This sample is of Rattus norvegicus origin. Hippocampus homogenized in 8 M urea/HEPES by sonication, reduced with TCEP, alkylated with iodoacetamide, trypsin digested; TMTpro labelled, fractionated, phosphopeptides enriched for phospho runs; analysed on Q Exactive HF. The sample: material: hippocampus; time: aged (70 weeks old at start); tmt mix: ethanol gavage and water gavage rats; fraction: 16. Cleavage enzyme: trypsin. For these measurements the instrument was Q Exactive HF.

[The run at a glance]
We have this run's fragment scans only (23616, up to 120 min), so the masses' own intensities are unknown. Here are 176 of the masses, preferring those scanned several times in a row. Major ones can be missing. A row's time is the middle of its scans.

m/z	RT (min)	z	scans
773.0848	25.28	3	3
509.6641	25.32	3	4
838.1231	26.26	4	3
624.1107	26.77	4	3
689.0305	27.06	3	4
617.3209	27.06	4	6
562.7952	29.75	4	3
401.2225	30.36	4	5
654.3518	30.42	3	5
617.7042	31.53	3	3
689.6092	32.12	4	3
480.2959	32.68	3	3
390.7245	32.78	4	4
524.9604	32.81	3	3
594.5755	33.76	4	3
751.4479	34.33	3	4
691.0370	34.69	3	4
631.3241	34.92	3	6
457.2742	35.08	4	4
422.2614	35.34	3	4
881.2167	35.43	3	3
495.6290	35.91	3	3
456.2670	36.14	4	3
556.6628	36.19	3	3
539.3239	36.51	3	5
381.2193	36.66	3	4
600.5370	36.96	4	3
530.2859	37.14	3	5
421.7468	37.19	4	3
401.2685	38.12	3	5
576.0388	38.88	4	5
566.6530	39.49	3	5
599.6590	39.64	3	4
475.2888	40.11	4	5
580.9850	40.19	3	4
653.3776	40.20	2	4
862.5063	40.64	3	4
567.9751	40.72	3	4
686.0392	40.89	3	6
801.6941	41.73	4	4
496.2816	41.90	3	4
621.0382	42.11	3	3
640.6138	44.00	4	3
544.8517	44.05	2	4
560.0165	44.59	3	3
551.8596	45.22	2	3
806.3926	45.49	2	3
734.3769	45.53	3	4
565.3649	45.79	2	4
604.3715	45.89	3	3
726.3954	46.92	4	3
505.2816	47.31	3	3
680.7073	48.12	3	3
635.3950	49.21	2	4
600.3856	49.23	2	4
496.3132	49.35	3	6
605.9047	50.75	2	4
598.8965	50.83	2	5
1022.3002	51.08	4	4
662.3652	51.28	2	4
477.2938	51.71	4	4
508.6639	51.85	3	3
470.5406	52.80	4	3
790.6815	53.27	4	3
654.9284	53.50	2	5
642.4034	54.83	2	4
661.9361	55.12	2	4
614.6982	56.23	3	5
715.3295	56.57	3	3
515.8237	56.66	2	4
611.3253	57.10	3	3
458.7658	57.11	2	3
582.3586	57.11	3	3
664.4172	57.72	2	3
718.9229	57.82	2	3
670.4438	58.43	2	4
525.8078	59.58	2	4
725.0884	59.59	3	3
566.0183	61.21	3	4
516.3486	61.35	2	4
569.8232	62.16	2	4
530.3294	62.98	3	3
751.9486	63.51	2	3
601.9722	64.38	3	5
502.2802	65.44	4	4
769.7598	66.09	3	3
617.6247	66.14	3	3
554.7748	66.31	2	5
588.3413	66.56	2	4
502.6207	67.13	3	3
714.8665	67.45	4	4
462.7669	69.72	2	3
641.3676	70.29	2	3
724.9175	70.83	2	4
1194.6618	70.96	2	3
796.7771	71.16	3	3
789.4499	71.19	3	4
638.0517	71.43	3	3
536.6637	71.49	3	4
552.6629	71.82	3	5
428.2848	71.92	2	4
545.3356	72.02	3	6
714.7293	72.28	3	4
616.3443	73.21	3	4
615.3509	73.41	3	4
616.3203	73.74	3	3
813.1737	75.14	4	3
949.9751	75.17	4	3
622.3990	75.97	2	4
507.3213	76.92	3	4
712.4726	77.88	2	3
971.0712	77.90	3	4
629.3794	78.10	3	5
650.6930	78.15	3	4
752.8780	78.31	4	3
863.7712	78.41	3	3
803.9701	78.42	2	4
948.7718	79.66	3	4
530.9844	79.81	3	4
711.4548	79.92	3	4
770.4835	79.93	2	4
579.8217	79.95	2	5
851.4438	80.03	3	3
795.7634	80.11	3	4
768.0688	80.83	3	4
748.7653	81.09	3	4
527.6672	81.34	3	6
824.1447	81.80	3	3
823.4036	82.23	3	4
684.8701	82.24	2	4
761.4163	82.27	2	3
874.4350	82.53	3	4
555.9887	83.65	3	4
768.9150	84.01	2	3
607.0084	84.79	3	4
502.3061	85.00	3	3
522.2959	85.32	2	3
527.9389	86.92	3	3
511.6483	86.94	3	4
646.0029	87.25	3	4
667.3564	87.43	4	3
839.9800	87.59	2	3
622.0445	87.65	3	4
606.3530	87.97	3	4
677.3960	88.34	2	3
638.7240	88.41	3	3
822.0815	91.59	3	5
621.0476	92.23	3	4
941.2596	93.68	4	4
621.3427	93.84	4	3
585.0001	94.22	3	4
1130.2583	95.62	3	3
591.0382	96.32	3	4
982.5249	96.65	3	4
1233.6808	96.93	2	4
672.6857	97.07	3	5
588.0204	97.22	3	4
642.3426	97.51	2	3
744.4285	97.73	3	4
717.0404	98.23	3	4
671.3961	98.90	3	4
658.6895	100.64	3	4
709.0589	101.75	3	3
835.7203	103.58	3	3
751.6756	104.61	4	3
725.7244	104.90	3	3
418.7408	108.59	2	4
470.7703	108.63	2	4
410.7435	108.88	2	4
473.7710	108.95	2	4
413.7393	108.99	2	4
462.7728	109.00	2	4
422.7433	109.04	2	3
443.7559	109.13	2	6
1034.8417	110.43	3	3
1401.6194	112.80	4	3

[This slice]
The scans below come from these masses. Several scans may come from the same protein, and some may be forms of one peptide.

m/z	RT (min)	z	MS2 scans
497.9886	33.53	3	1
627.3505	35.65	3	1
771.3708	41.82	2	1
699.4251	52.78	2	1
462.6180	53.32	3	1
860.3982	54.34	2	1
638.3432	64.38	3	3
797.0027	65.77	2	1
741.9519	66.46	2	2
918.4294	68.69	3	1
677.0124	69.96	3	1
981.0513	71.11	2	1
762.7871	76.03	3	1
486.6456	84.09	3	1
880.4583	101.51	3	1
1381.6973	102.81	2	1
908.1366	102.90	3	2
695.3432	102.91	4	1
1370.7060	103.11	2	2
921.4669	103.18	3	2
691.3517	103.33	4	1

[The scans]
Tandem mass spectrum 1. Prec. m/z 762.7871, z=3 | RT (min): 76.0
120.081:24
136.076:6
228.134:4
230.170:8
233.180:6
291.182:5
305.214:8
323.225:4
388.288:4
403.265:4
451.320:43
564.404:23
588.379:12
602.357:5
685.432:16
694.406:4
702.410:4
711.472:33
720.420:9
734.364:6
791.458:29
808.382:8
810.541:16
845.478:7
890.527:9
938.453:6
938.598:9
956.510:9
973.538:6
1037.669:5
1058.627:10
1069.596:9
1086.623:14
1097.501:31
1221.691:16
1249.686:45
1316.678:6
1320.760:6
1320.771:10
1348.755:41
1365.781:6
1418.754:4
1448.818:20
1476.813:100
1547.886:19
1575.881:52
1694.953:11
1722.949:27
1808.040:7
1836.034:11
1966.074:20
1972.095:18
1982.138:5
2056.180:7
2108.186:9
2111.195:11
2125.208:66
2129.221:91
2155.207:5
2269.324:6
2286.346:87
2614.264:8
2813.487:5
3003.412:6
Matches:
* (+304.21)-GTRPEQLYVQVFLK(+304.21) - 0.99
Ion assignments: 451.320 (y1); 564.404 (y2); 711.472 (y3); 810.541 (y4); 938.598 (y5); 1037.669 (y6); 845.478 (b5); 973.538 (b6); 1086.623 (b7); 1249.686 (b8); 1348.755 (b9); 1476.813 (b10); 1575.881 (b11); 1722.949 (b12); 1836.034 (b13); 602.357 (b3-NH3); 956.510 (b6-NH3); 1069.596 (b7-NH3); 1058.627 (a7); 1221.691 (a8); 1320.760 (a9); 1448.818 (a10); 1547.886 (a11); 1694.953 (a12); 1808.040 (a13); 2286.346 (prec); 228.134 (int. VQ); 120.081 (imm F); 136.076 (imm Y); 305.214 (whole tag)

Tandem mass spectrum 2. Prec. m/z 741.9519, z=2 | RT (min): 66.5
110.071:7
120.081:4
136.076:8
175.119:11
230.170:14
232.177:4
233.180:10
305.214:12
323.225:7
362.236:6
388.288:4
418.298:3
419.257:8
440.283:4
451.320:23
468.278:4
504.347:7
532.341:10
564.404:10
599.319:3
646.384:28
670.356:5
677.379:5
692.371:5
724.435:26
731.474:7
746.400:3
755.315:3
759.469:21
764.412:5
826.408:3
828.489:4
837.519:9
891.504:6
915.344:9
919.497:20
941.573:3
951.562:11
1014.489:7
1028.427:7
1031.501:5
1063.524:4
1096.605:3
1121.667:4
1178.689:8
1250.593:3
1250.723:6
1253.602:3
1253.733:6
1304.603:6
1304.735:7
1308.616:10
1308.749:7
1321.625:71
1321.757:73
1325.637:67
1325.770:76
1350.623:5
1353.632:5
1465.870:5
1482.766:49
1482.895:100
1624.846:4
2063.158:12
Matches:
* (+304.21)-GGINIC(+57.02)LK(+304.21) - 0.99
Ion assignments: 451.320 (y1); 564.404 (y2); 724.435 (y3); 837.519 (y4); 951.562 (y5); 1121.667 (y7); 362.236 (b1); 419.257 (b2); 532.341 (b3); 646.384 (b4); 759.469 (b5); 919.497 (b6); 504.347 (a3); 731.474 (a5); 891.504 (a6); 1482.895 (prec); 305.214 (whole tag)
Further peaks fit a co-eluting peptide: (+304.21)-DLSGSETSIIC(+57.02)C(+57.02)YEQR, charge 3, m/z 741.35; its peaks: 175.119 (y1); 677.379 (b4); 755.315 (y5); 764.412 (b5); 915.344 (y6); 1028.427 (y7)

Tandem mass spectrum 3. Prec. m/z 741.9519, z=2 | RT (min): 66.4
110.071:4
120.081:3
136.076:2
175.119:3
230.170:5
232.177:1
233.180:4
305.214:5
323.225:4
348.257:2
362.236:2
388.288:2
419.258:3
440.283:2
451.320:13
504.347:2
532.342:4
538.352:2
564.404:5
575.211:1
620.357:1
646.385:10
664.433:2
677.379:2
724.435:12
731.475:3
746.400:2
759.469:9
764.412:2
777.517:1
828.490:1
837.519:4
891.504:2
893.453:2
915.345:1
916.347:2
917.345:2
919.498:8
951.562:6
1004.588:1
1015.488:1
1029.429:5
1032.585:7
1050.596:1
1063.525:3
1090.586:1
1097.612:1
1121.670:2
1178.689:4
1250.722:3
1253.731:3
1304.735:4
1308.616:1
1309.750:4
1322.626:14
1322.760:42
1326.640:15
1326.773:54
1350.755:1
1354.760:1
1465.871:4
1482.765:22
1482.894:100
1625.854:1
Same precursor as scan 2 and at about the same time. The peaks in common include scan 2's b5, b6, y1, y2, y3, y4, y5 and y7.
Matches:
* (+304.21)-GGINIC(+57.02)LK(+304.21) - 0.99
Ion assignments: 451.320 (y1); 564.404 (y2); 724.435 (y3); 837.519 (y4); 951.562 (y5); 1121.670 (y7); 362.236 (b1); 419.258 (b2); 532.342 (b3); 646.385 (b4); 759.469 (b5); 919.498 (b6); 1032.585 (b7); 504.347 (a3); 731.475 (a5); 891.504 (a6); 1004.588 (a7); 1482.894 (prec); 305.214 (whole tag)
Further peaks fit a co-eluting peptide: (+304.21)-DLSGSETSIIC(+57.02)C(+57.02)YEQR, charge 3, m/z 741.35; its peaks: 175.119 (y1); 620.357 (b3); 677.379 (b4); 764.412 (b5); 893.453 (b6); 915.345 (y6)

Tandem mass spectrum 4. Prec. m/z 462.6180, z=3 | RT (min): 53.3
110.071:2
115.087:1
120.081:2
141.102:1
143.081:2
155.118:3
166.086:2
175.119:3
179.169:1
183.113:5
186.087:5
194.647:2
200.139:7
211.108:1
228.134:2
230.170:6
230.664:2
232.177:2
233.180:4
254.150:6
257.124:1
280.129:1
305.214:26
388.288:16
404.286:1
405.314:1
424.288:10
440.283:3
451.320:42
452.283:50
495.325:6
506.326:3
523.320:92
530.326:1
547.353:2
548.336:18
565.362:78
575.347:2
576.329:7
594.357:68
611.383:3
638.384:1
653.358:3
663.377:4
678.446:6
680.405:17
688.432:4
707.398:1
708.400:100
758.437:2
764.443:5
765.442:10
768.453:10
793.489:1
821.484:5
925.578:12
Matches:
* (+304.21)-FAANINK(+304.21) - 0.99
Ion assignments: 451.320 (y1); 565.362 (y2); 678.446 (y3); 452.283 (b1); 523.320 (b2); 594.357 (b3); 708.400 (b4); 821.484 (b5); 547.353 (y2-H2O); 548.336 (y2-NH3); 424.288 (a1); 495.325 (a2); 680.405 (a4); 793.489 (a5); 115.087 (int. AA-CO); 143.081 (int. AA); 186.087 (int. AN); 200.139 (int. NI-CO); 228.134 (int. NI); 257.124 (int. AAN); 120.081 (imm F); 305.214 (whole tag)

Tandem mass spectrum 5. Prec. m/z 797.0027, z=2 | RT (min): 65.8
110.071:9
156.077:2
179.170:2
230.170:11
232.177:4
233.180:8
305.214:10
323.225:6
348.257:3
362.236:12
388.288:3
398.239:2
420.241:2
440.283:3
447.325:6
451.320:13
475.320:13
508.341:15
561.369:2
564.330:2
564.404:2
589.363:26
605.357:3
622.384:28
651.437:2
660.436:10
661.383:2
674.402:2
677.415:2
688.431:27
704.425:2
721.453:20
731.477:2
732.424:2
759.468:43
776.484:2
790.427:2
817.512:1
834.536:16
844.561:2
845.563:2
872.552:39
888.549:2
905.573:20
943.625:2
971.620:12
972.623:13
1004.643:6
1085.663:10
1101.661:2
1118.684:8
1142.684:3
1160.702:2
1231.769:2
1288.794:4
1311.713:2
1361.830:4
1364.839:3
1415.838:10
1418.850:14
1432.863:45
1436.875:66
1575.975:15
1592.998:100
Matches:
* (+304.21)-GINVALVNGK(+304.21) - 0.99
Ion assignments: 451.320 (y1); 508.341 (y2); 622.384 (y3); 721.453 (y4); 834.536 (y5); 905.573 (y6); 1004.643 (y7); 1118.684 (y8); 1231.769 (y9); 362.236 (b1); 475.320 (b2); 589.363 (b3); 688.431 (b4); 759.468 (b5); 872.552 (b6); 971.620 (b7); 1085.663 (b8); 1142.684 (b9); 605.357 (y3-NH3); 704.425 (y4-NH3); 817.512 (y5-NH3); 888.549 (y6-NH3); 1101.661 (y8-NH3); 447.325 (a2); 561.369 (a3); 660.436 (a4); 731.477 (a5); 844.561 (a6); 943.625 (a7); 1592.998 (prec); 398.239 (int. INVA); 305.214 (whole tag); 845.563 (a6 13C); 972.623 (b7 13C)

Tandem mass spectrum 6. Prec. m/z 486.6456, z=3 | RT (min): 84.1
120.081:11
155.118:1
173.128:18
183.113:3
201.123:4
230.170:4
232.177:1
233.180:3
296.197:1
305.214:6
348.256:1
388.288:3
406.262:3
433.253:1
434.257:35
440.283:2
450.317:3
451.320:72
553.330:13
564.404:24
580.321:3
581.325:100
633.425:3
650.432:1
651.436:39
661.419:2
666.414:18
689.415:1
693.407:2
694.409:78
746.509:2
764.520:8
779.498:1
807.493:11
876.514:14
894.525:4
Matches:
* (+304.21)-EFILSLK(+304.21) - 0.99
Ion assignments: 451.320 (y1); 564.404 (y2); 651.436 (y3); 764.520 (y4); 434.257 (b1); 581.325 (b2); 694.409 (b3); 807.493 (b4); 894.525 (b5); 633.425 (y3-H2O); 746.509 (y4-H2O); 876.514 (b5-H2O); 406.262 (a1); 553.330 (a2); 666.414 (a3); 779.498 (a4); 173.128 (int. LS-CO); 183.113 (int. LS-H2O); 201.123 (int. LS); 120.081 (imm F); 305.214 (whole tag)

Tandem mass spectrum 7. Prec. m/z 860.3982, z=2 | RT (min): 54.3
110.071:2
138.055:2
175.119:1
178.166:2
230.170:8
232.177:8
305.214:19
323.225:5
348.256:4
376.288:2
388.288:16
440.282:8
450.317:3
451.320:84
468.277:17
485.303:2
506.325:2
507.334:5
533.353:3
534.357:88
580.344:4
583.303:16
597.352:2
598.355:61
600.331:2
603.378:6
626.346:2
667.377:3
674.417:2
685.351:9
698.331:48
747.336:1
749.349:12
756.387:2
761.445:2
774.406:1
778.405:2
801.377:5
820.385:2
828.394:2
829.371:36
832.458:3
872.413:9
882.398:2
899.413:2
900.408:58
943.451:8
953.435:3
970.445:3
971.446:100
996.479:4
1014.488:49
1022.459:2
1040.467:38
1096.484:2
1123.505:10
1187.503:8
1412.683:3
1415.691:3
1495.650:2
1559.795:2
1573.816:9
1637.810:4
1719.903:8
Matches:
* (+304.21)-YDDMAAC(+47.98)M(+15.99)K(+304.21) - 0.90
Ion assignments: 451.320 (y1); 598.355 (y2); 749.349 (y3); 820.385 (y4); 1022.459 (y6); 468.277 (b1); 583.303 (b2); 698.331 (b3); 829.371 (b4); 900.408 (b5); 971.446 (b6); 534.357 (y2-CH4SO); 580.344 (y2-H2O); 685.351 (y3-CH4SO); 756.387 (y4-CH4SO); 882.398 (b5-H2O); 953.435 (b6-H2O); 440.282 (a1); 801.377 (a4); 872.413 (a5); 943.451 (a6); 828.394 (prec-CH4SO 2+); 305.214 (whole tag)

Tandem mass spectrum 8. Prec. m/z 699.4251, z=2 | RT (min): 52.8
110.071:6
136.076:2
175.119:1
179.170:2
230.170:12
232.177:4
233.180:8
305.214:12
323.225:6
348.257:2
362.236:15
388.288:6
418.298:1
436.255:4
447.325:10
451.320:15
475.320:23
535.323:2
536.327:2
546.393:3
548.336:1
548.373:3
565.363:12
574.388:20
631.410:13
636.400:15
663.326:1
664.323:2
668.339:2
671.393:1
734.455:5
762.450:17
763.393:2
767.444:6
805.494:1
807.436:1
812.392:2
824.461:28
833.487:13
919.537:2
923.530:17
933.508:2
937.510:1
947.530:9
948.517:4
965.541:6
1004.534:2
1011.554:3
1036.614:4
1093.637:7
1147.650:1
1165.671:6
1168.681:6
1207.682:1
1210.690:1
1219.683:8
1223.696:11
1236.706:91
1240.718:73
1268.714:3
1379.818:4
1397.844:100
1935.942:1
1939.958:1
Matches:
* (+304.21)-GIVGMANK(+304.21) - 0.99
Ion assignments: 451.320 (y1); 565.363 (y2); 636.400 (y3); 767.444 (y4); 824.461 (y5); 923.530 (y6); 1036.614 (y7); 362.236 (b1); 475.320 (b2); 574.388 (b3); 631.410 (b4); 762.450 (b5); 833.487 (b6); 947.530 (b7); 548.336 (y2-NH3); 807.436 (y5-NH3); 447.325 (a2); 546.393 (a3); 734.455 (a5); 805.494 (a6); 919.537 (a7); 1397.844 (prec); 305.214 (whole tag)

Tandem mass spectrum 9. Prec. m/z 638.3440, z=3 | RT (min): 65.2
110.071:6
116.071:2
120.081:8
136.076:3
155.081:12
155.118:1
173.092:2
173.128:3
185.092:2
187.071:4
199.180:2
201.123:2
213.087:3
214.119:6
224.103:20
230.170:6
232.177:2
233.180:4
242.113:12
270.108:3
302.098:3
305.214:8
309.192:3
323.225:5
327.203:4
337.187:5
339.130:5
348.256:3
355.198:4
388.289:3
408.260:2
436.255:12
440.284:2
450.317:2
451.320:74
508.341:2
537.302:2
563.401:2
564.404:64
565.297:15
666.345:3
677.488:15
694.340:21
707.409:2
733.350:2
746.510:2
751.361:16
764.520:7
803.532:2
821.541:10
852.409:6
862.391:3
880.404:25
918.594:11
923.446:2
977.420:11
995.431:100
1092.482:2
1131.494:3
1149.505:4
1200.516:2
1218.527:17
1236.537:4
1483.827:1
Matches:
* (+304.21)-MEEGEDPGSLIK(+304.21) - 0.99
Ion assignments: 451.320 (y1); 564.404 (y2); 677.488 (y3); 764.520 (y4); 821.541 (y5); 918.594 (y6); 436.255 (b1); 565.297 (b2); 694.340 (b3); 751.361 (b4); 880.404 (b5); 995.431 (b6); 1092.482 (b7); 1149.505 (b8); 1236.537 (b9); 746.510 (y4-H2O); 803.532 (y5-H2O); 733.350 (b4-H2O); 862.391 (b5-H2O); 977.420 (b6-H2O); 1131.494 (b8-H2O); 1218.527 (b9-H2O); 408.260 (a1); 537.302 (a2); 666.345 (a3); 852.409 (a5); 155.081 (int. PG); 173.128 (int. SL-CO); 185.092 (int. DP-CO); 187.071 (int. EG); 201.123 (int. SL); 213.087 (int. DP); 224.103 (int. PGS-H2O); 242.113 (int. PGS); 270.108 (int. DPG); 302.098 (int. GED); 355.198 (int. PGSL); 305.214 (whole tag)

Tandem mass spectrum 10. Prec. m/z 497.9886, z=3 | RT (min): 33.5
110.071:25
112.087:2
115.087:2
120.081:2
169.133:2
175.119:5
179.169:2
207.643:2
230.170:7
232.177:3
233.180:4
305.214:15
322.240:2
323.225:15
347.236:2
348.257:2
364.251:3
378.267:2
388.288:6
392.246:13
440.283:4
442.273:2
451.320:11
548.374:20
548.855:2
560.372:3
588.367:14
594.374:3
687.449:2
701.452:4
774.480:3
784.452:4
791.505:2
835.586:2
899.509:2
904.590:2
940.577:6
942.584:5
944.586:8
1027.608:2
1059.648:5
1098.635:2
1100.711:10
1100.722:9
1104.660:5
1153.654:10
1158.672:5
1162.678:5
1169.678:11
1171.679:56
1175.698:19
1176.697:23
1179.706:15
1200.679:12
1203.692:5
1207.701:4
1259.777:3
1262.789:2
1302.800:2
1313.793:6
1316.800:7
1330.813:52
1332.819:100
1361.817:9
Matches:
* (+304.21)-SPVISRPK(+304.21) - 0.99
Ion assignments: 451.320 (y1); 548.374 (y2); 791.505 (y4); 904.590 (y5); 1100.711 (y7); 392.246 (b1); 588.367 (b3); 701.452 (b4); 944.586 (b6); 687.449 (y3-NH3); 774.480 (y4-NH3); 364.251 (a1); 560.372 (a3); 112.087 (imm R-NH3); 305.214 (whole tag)

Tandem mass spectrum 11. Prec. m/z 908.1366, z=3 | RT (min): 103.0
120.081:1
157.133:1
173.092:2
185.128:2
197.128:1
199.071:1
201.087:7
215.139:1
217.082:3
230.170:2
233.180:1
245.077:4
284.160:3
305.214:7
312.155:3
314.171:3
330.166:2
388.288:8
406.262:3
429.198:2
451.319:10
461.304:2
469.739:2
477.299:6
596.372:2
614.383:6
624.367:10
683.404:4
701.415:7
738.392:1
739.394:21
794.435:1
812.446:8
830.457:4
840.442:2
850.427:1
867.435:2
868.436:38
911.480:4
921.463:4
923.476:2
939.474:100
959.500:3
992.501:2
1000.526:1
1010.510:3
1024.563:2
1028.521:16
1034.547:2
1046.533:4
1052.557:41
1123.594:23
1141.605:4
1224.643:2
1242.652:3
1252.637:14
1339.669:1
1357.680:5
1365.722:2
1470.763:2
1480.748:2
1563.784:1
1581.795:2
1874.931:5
Matches:
* (+304.21)-TAFDEAIAELDTLS(-18.01)EESYK(+304.21) - 0.60
* (+304.21)-TAFDEAIAELDTLSEE(-18.01)SYK(+304.21) - 0.15
* (+304.21)-TAFDEAIAELDTLSE(-18.01)ESYK(+304.21) - 0.10
Same sequence; the site is what is uncertain.
Ion assignments for the first candidate: 451.319 (y1); 614.383 (y2); 701.415 (y3); 830.457 (y4); 959.500 (y5); 1028.521 (y6); 1141.605 (y7); 1242.652 (y8); 1357.680 (y9); 1470.763 (y10); 992.501 (y15 2+); 406.262 (b1); 477.299 (b2); 624.367 (b3); 739.394 (b4); 868.436 (b5); 939.474 (b6); 1052.557 (b7); 1123.594 (b8); 1252.637 (b9); 1365.722 (b10); 1480.748 (b11); 1581.795 (b12); 683.404 (y3-H2O); 812.446 (y4-H2O); 1010.510 (y6-H2O); 1224.643 (y8-H2O); 1339.669 (y9-H2O); 850.427 (b5-H2O); 921.463 (b6-H2O); 1034.547 (b7-H2O); 1563.784 (b12-H2O); 1874.931 (b15-H2O); 596.372 (a3); 840.442 (a5); 911.480 (a6); 1024.563 (a7); 157.133 (int. AI-CO); 173.092 (int. EA-CO); 185.128 (int. AI); 197.128 (int. TL-H2O); 199.071 (int. S(-18.01)E); 201.087 (int. EA); 215.139 (int. TL); 217.082 (int. DT); 245.077 (int. DE); 284.160 (int. TLS(-18.01)); 312.155 (int. LS(-18.01)E); 314.171 (int. EAI); 330.166 (int. LDT); 429.198 (int. DEAI); 120.081 (imm F); 305.214 (whole tag)

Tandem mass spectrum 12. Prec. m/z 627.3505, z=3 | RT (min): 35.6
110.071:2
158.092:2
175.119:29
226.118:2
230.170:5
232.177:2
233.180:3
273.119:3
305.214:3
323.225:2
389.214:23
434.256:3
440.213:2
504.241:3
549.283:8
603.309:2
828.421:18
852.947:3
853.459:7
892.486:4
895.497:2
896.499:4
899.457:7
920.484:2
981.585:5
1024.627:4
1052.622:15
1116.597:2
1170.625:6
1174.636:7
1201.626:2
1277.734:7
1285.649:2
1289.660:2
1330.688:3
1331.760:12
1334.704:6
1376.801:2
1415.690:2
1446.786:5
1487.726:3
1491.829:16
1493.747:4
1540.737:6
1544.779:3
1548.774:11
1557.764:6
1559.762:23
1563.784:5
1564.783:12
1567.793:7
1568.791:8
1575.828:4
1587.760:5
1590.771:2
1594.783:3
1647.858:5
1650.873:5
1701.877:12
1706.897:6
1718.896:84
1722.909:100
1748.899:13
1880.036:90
Matches:
* (+304.21)-EDK(+304.21)APQVDVDR - 0.99
Ion assignments: 175.119 (y1); 389.214 (y3); 504.241 (y4); 603.309 (y5); 828.421 (y7); 899.457 (y8); 1331.760 (y9); 1446.786 (y10); 434.256 (b1); 549.283 (b2); 981.585 (b3); 1052.622 (b4); 1277.734 (b6); 1376.801 (b7); 1491.829 (b8); 853.459 (b10 2+); 158.092 (y1-NH3); 273.119 (y2-NH3); 1024.627 (a4); 1880.036 (prec); 440.213 (int. PQVD); 305.214 (whole tag)

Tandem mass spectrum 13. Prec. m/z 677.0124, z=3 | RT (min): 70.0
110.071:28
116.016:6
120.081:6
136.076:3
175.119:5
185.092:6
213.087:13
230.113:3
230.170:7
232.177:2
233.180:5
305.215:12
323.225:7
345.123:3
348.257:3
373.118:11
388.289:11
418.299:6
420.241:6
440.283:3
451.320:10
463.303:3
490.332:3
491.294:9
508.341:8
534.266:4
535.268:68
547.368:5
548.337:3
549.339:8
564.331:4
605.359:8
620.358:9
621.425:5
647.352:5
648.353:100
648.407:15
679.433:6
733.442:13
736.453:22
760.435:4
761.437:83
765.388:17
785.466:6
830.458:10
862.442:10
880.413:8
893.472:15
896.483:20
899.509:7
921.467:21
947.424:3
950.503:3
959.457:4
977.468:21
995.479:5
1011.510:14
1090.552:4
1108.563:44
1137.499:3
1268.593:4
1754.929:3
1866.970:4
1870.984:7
Matches:
* (+304.21)-DDILC(+57.02)PDC(+57.02)GK(+304.21)DI - 0.99
Ion assignments: 679.433 (y3); 736.453 (y4); 896.483 (y5); 1011.510 (y6); 1108.563 (y7); 1268.593 (y8); 420.241 (b1); 535.268 (b2); 648.353 (b3); 761.437 (b4); 921.467 (b5); 1090.552 (y7-H2O); 620.358 (a3); 733.442 (a4); 893.472 (a5); 185.092 (int. PD-CO); 213.087 (int. PD); 373.118 (int. C(+57.02)PD); 490.332 (int. GK(+304.21)); 548.337 (int. K(+304.21)D); 605.359 (int. GK(+304.21)D); 765.388 (int. DC(+57.02)GK(+304.21)); 862.442 (int. PDC(+57.02)GK(+304.21)); 977.468 (int. PDC(+57.02)GK(+304.21)D); 305.215 (whole tag)

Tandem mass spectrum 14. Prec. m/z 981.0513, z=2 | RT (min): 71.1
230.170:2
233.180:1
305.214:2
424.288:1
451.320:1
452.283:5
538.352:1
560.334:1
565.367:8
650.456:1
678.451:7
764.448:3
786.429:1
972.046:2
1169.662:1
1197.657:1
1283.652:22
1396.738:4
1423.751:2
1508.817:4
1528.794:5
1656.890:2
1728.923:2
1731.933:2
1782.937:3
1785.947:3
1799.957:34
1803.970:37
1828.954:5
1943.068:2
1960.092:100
Matches:
* (+304.21)-FLIPNASQPESK(+304.21) with a sodium ion in place of a proton (+21.982 Da) (unlocalised) - 0.90
Ion assignments: 451.320 (y1); 538.352 (y2); 786.429 (y4); 1283.652 (y9); 1396.738 (y10); 452.283 (b1); 565.367 (b2); 678.451 (b3); 1423.751 (b10); 424.288 (a1); 650.456 (a3); 972.046 (prec-H2O 2+); 305.214 (whole tag)

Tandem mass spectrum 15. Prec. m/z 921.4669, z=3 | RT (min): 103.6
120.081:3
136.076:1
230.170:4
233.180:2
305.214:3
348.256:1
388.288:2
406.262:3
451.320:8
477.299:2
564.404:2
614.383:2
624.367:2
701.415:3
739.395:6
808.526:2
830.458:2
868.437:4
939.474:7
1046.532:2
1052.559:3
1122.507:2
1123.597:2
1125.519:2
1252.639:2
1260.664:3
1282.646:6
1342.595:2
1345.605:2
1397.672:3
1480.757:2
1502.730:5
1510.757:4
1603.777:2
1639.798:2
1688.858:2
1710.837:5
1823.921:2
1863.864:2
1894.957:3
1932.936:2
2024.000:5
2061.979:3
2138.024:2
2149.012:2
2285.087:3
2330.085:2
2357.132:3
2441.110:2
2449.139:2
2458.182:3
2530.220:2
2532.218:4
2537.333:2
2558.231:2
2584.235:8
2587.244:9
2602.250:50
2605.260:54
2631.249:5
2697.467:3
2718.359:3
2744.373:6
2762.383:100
Matches:
* (+304.21)-TAFDEAIAELDTLSEESYK(+304.21) and a sodium ion in place of a proton (+21.982 Da), position not fixed by the fragments - 0.90
Ion assignments: 451.320 (y1); 614.383 (y2); 701.415 (y3); 830.458 (y4); 1046.532 (y6); 1260.664 (y8); 1397.672 (y9); 1510.757 (y10); 1639.798 (y11); 1710.837 (y12); 1823.921 (y13); 1894.957 (y14); 2024.000 (y15); 2357.132 (y18); 406.262 (b1); 477.299 (b2); 624.367 (b3); 739.395 (b4); 868.437 (b5); 939.474 (b6); 1052.559 (b7); 1123.597 (b8); 1252.639 (b9); 1502.730 (b11); 1603.777 (b12); 1932.936 (b15); 2061.979 (b16); 2149.012 (b17); 2762.383 (prec); 120.081 (imm F); 136.076 (imm Y); 305.214 (whole tag)

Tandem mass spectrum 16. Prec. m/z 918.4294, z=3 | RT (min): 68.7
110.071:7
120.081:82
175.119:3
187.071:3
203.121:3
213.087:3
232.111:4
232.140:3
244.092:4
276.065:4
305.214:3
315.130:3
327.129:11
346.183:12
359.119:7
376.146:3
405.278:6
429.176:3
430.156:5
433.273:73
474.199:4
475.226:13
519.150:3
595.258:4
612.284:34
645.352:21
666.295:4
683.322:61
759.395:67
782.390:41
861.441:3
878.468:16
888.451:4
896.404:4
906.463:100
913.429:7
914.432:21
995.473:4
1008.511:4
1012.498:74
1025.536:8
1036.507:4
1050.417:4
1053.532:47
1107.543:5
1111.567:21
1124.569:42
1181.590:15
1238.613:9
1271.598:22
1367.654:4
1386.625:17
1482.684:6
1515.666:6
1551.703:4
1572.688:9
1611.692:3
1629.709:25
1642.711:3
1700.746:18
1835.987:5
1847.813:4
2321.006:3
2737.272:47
Matches:
* (+304.21)-QPDNFFAGGEDC(+57.02)VVMVAHENGR - 0.99
Ion assignments: 175.119 (y1); 232.140 (y2); 346.183 (y3); 475.226 (y4); 612.284 (y5); 683.322 (y6); 782.390 (y7); 913.429 (y8); 1012.498 (y9); 1111.567 (y10); 1271.598 (y11); 1386.625 (y12); 1515.666 (y13); 1572.688 (y14); 1629.709 (y15); 1700.746 (y16); 1847.813 (y17); 2321.006 (y21); 433.273 (b1); 645.352 (b3); 759.395 (b4); 906.463 (b5); 1053.532 (b6); 1124.569 (b7); 1181.590 (b8); 1238.613 (b9); 1367.654 (b10); 1482.684 (b11); 1642.711 (b12); 595.258 (y5-NH3); 666.295 (y6-NH3); 896.404 (y8-NH3); 995.473 (y9-NH3); 1611.692 (y15-H2O); 888.451 (b5-H2O); 1036.507 (b6-NH3); 1107.543 (b7-NH3); 405.278 (a1); 878.468 (a5); 1025.536 (a6); 187.071 (int. GE); 213.087 (int. PD); 244.092 (int. EN); 276.065 (int. DC(+57.02)); 315.130 (int. AGGE); 327.129 (int. PDN); 359.119 (int. GGED); 474.199 (int. PDNF); 110.071 (imm H); 120.081 (imm F); 305.214 (whole tag)

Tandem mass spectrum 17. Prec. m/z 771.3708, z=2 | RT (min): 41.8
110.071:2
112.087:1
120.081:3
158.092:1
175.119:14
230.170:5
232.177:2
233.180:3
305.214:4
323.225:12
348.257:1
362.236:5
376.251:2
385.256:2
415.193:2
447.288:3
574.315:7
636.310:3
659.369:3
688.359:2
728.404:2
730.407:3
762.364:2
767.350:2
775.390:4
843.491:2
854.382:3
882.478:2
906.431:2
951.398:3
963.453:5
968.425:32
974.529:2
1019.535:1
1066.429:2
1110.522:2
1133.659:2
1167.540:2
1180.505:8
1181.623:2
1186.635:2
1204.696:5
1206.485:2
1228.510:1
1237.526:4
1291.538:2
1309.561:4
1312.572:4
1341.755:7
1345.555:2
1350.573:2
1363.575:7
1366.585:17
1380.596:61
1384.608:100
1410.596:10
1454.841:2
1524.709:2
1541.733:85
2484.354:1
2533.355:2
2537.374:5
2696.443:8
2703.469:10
Matches:
* (+304.21)-GPDNSMGFGAER - 0.99
Ion assignments: 175.119 (y1); 636.310 (y6); 767.350 (y7); 854.382 (y8); 968.425 (y9); 1180.505 (y11); 362.236 (b1); 574.315 (b3); 688.359 (b4); 775.390 (b5); 906.431 (b6); 963.453 (b7); 1110.522 (b8); 1167.540 (b9); 158.092 (y1-NH3); 415.193 (y4-NH3); 951.398 (y9-NH3); 1066.429 (y10-NH3); 762.364 (prec-H2O 2+); 1541.733 (prec); 112.087 (imm R-NH3); 120.081 (imm F); 305.214 (whole tag)

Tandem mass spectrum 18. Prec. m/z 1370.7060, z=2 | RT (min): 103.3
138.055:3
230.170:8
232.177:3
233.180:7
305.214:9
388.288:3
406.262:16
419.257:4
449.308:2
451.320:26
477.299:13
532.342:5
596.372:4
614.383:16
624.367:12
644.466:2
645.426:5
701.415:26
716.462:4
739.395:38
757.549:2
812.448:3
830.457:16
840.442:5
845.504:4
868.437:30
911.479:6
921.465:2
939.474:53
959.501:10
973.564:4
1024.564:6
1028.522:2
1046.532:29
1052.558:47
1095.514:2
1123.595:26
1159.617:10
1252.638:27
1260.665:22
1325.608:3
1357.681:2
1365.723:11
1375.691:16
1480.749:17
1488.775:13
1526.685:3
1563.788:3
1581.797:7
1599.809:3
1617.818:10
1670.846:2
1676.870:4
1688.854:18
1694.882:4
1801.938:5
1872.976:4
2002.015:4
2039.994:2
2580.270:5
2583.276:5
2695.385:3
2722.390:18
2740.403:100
Against scan 15, this peptide measures about 21.98 Da lighter. Shared peaks include that scan's b8, b9, y1, y2, y3, y4, y6 and y8. Shifted by that mass: that scan's b11 to 1480.749, b12 to 1581.797, b16 to 2039.994, y9 to 1375.691, y10 to 1488.775.
Matches:
* (+304.21)-TAFDEAIAELDTLSEESYK(+304.21) - 0.99
Ion assignments: 451.320 (y1); 614.383 (y2); 701.415 (y3); 830.457 (y4); 959.501 (y5); 1046.532 (y6); 1159.617 (y7); 1260.665 (y8); 1375.691 (y9); 1488.775 (y10); 1617.818 (y11); 1688.854 (y12); 1801.938 (y13); 1872.976 (y14); 2002.015 (y15); 406.262 (b1); 477.299 (b2); 624.367 (b3); 739.395 (b4); 868.437 (b5); 939.474 (b6); 1052.558 (b7); 1123.595 (b8); 1252.638 (b9); 1365.723 (b10); 1480.749 (b11); 1581.797 (b12); 1694.882 (b13); 2039.994 (b16); 812.448 (y4-H2O); 1028.522 (y6-H2O); 1357.681 (y9-H2O); 1599.809 (y11-H2O); 1670.846 (y12-H2O); 921.465 (b6-H2O); 1563.788 (b12-H2O); 1676.870 (b13-H2O); 449.308 (a2); 596.372 (a3); 840.442 (a5); 911.479 (a6); 1024.564 (a7); 2740.403 (prec); 305.214 (whole tag)

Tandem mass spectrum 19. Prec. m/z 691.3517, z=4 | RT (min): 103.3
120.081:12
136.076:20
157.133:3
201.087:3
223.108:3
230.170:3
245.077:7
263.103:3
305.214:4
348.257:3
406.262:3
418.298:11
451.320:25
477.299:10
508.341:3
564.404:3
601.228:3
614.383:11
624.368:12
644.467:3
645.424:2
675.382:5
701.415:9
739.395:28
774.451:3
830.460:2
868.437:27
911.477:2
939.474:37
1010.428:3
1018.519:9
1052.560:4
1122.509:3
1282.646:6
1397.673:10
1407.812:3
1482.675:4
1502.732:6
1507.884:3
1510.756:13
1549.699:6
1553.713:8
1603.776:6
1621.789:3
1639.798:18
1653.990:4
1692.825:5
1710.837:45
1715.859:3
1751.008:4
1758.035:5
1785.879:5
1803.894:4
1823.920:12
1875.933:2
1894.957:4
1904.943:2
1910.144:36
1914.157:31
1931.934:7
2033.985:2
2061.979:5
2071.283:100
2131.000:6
Matches: none found

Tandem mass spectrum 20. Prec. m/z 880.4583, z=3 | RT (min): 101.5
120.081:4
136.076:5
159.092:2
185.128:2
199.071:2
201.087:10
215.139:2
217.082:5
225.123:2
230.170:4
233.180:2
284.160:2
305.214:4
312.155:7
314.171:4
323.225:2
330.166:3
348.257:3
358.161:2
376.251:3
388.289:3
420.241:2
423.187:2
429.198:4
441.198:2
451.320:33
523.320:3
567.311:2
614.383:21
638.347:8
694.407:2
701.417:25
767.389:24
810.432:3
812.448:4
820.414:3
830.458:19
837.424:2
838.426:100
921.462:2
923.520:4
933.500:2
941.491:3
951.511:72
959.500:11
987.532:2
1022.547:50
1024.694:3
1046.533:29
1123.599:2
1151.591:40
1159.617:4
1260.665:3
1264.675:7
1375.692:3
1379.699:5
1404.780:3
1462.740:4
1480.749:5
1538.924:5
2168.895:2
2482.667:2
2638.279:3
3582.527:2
Compared with scan 18, the neutral mass is about 101.04 Da lighter. The peaks in common include that scan's y2, y3, y4, y5, y6, y7, y8 and y9. Shifted by that mass: scan 18's b2 to 376.251 (b1 here), b3 to 523.320 (b2 here), b4 to 638.347 (b3 here), b5 to 767.389 (b4 here), b6 to 838.426 (b5 here).
Matches:
* (+304.21)-AFDEAIAELDTLSEESYK(+304.21) - 0.99
Ion assignments: 451.320 (y1); 614.383 (y2); 701.417 (y3); 830.458 (y4); 959.500 (y5); 1046.533 (y6); 1159.617 (y7); 1260.665 (y8); 1375.692 (y9); 376.251 (b1); 523.320 (b2); 638.347 (b3); 767.389 (b4); 838.426 (b5); 951.511 (b6); 1022.547 (b7); 1151.591 (b8); 1264.675 (b9); 1379.699 (b10); 1480.749 (b11); 812.448 (y4-H2O); 941.491 (y5-H2O); 820.414 (b5-H2O); 933.500 (b6-H2O); 1462.740 (b11-H2O); 348.257 (a1); 810.432 (a5); 923.520 (a6); 1123.599 (a8); 185.128 (int. AI); 199.071 (int. DT-H2O); 201.087 (int. EA); 215.139 (int. TL); 217.082 (int. DT); 312.155 (int. LDT-H2O); 314.171 (int. EAI); 330.166 (int. LDT); 358.161 (int. ELD); 429.198 (int. DEAI); 120.081 (imm F); 136.076 (imm Y); 305.214 (whole tag)

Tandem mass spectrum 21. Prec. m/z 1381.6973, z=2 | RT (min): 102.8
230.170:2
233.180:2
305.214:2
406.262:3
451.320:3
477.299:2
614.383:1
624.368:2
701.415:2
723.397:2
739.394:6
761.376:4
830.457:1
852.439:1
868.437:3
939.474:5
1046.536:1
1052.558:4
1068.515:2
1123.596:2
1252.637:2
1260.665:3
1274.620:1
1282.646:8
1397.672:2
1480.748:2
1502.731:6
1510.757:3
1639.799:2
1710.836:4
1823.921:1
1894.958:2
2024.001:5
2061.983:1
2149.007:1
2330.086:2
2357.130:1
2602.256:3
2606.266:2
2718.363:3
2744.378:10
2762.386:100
The same neutral mass as scan 15, in a different charge state. Shared peaks include scan 15's y9, y10, y11, y12, y13, y14, y15 and y18.
Matches:
* (+304.21)-TAFDEAIAELDTLSEESYK(+304.21), carrying a sodium ion in place of a proton (+21.982 Da) at an undetermined site - 0.90
Ion assignments: 451.320 (y1); 614.383 (y2); 701.415 (y3); 830.457 (y4); 1046.536 (y6); 1260.665 (y8); 1397.672 (y9); 1510.757 (y10); 1639.799 (y11); 1710.836 (y12); 1823.921 (y13); 1894.958 (y14); 2024.001 (y15); 2357.130 (y18); 406.262 (b1); 477.299 (b2); 624.368 (b3); 739.394 (b4); 868.437 (b5); 939.474 (b6); 1052.558 (b7); 1123.596 (b8); 1252.637 (b9); 1502.731 (b11); 2061.983 (b16); 2149.007 (b17); 2762.386 (prec); 305.214 (whole tag)

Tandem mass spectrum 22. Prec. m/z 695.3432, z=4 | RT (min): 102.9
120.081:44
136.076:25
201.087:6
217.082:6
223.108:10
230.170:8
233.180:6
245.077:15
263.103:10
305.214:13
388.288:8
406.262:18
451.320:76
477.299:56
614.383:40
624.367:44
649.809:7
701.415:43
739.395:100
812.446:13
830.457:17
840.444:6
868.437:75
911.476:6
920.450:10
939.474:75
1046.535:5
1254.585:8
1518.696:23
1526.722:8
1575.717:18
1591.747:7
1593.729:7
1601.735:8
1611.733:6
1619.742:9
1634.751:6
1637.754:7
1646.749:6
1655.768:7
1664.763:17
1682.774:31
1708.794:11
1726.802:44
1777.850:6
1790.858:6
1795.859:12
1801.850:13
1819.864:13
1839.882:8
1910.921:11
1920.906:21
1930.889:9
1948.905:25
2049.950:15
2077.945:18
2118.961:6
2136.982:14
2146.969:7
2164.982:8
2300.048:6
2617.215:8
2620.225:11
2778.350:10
Against scan 18, this peptide measures about 37.95 Da heavier. Recurring here: scan 18's b4, b5, b6, y1, y2, y3, y4 and y6. Shifted by that mass: scan 18's b11 to 1518.696, b12 to 1619.742, b16 to 2077.945, y11 to 1655.768, y12 to 1726.802.
Matches:
* (+304.21)-TAFDEAIAELDTLSEESYK(+304.21) plus a calcium ion in place of two protons (+37.947 Da), site not determined - 0.90
Ion assignments: 451.320 (y1); 614.383 (y2); 701.415 (y3); 830.457 (y4); 1046.535 (y6); 1655.768 (y11); 1726.802 (y12); 1839.882 (y13); 920.450 (y13 2+); 1910.921 (y14); 406.262 (b1); 477.299 (b2); 624.367 (b3); 739.395 (b4); 868.437 (b5); 939.474 (b6); 1518.696 (b11); 1619.742 (b12); 1819.864 (b14); 1948.905 (b15); 2077.945 (b16); 2164.982 (b17); 812.446 (y4-H2O); 1637.754 (y11-H2O); 1708.794 (y12-H2O); 2136.982 (y16-H2O); 1601.735 (b12-H2O); 1801.850 (b14-H2O); 1930.889 (b15-H2O); 2146.969 (b17-H2O); 840.444 (a5); 911.476 (a6); 1591.747 (a12); 1920.906 (a15); 2049.950 (a16); 2778.350 (prec); 201.087 (int. EA); 217.082 (int. DT); 245.077 (int. DE); 263.103 (int. FD); 120.081 (imm F); 136.076 (imm Y); 305.214 (whole tag)

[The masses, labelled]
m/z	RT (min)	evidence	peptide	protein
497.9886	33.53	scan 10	(+304.21)-SPVISRPK(+304.21)	Enah
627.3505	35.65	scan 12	(+304.21)-EDK(+304.21)APQVDVDR	Gars1
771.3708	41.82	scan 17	(+304.21)-GPDNSMGFGAER	Csde1
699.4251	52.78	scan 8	(+304.21)-GIVGMANK(+304.21)	Csde1
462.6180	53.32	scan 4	(+304.21)-FAANINK(+304.21)	Dars1
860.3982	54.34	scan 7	(+304.21)-YDDMAAC(+47.98)M(+15.99)K(+304.21)	Ywhaz
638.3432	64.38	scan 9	(+304.21)-MEEGEDPGSLIK(+304.21)	Tmem205
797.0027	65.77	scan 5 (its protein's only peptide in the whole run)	(+304.21)-GINVALVNGK(+304.21)	Fam3c (rests on one peptide)
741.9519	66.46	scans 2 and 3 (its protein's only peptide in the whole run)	(+304.21)-GGINIC(+57.02)LK(+304.21)	Inpp5k (rests on one peptide)
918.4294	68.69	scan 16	(+304.21)-QPDNFFAGGEDC(+57.02)VVMVAHENGR	Ncan
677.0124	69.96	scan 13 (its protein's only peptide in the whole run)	(+304.21)-DDILC(+57.02)PDC(+57.02)GK(+304.21)DI	Fhl2 (rests on one peptide)
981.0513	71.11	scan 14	(+304.21)-FLIPNASQPESK(+304.21) plus a sodium ion in place of a proton (+21.982 Da), site not determined	Ywhaz
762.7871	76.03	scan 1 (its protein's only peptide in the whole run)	(+304.21)-GTRPEQLYVQVFLK(+304.21)	Emc1 (rests on one peptide)
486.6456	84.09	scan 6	(+304.21)-EFILSLK(+304.21)	Nln
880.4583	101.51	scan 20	(+304.21)-AFDEAIAELDTLSEESYK(+304.21)	Ywhaz
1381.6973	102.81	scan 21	(+304.21)-TAFDEAIAELDTLSEESYK(+304.21) + a sodium ion in place of a proton (+21.982 Da) (site open)	Ywhaz
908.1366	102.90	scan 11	(+304.21)-TAFDEAIAELDTLS(-18.01)EESYK(+304.21) (site uncertain)	Ywhaz
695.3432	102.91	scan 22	(+304.21)-TAFDEAIAELDTLSEESYK(+304.21), carrying a calcium ion in place of two protons (+37.947 Da) at an undetermined site	Ywhaz
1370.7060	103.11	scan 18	(+304.21)-TAFDEAIAELDTLSEESYK(+304.21)	Ywhaz
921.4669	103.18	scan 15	(+304.21)-TAFDEAIAELDTLSEESYK(+304.21) + a sodium ion in place of a proton (+21.982 Da) (site open)	Ywhaz
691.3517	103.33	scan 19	unknown	-

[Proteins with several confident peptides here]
- Scans 7, 11, 14, 15, 18, 20, 21 and 22: 4 peptides of 14-3-3 protein zeta/delta (Ywhaz, P63102). These scans cover residues 19-27, 104-115 and 194-212 of its 245 residues.
- Scans 8 and 17: 2 peptides of Cold shock domain-containing protein E1 (Csde1, P18395). These scans cover residues 635-642 and 778-789 of its 798 residues.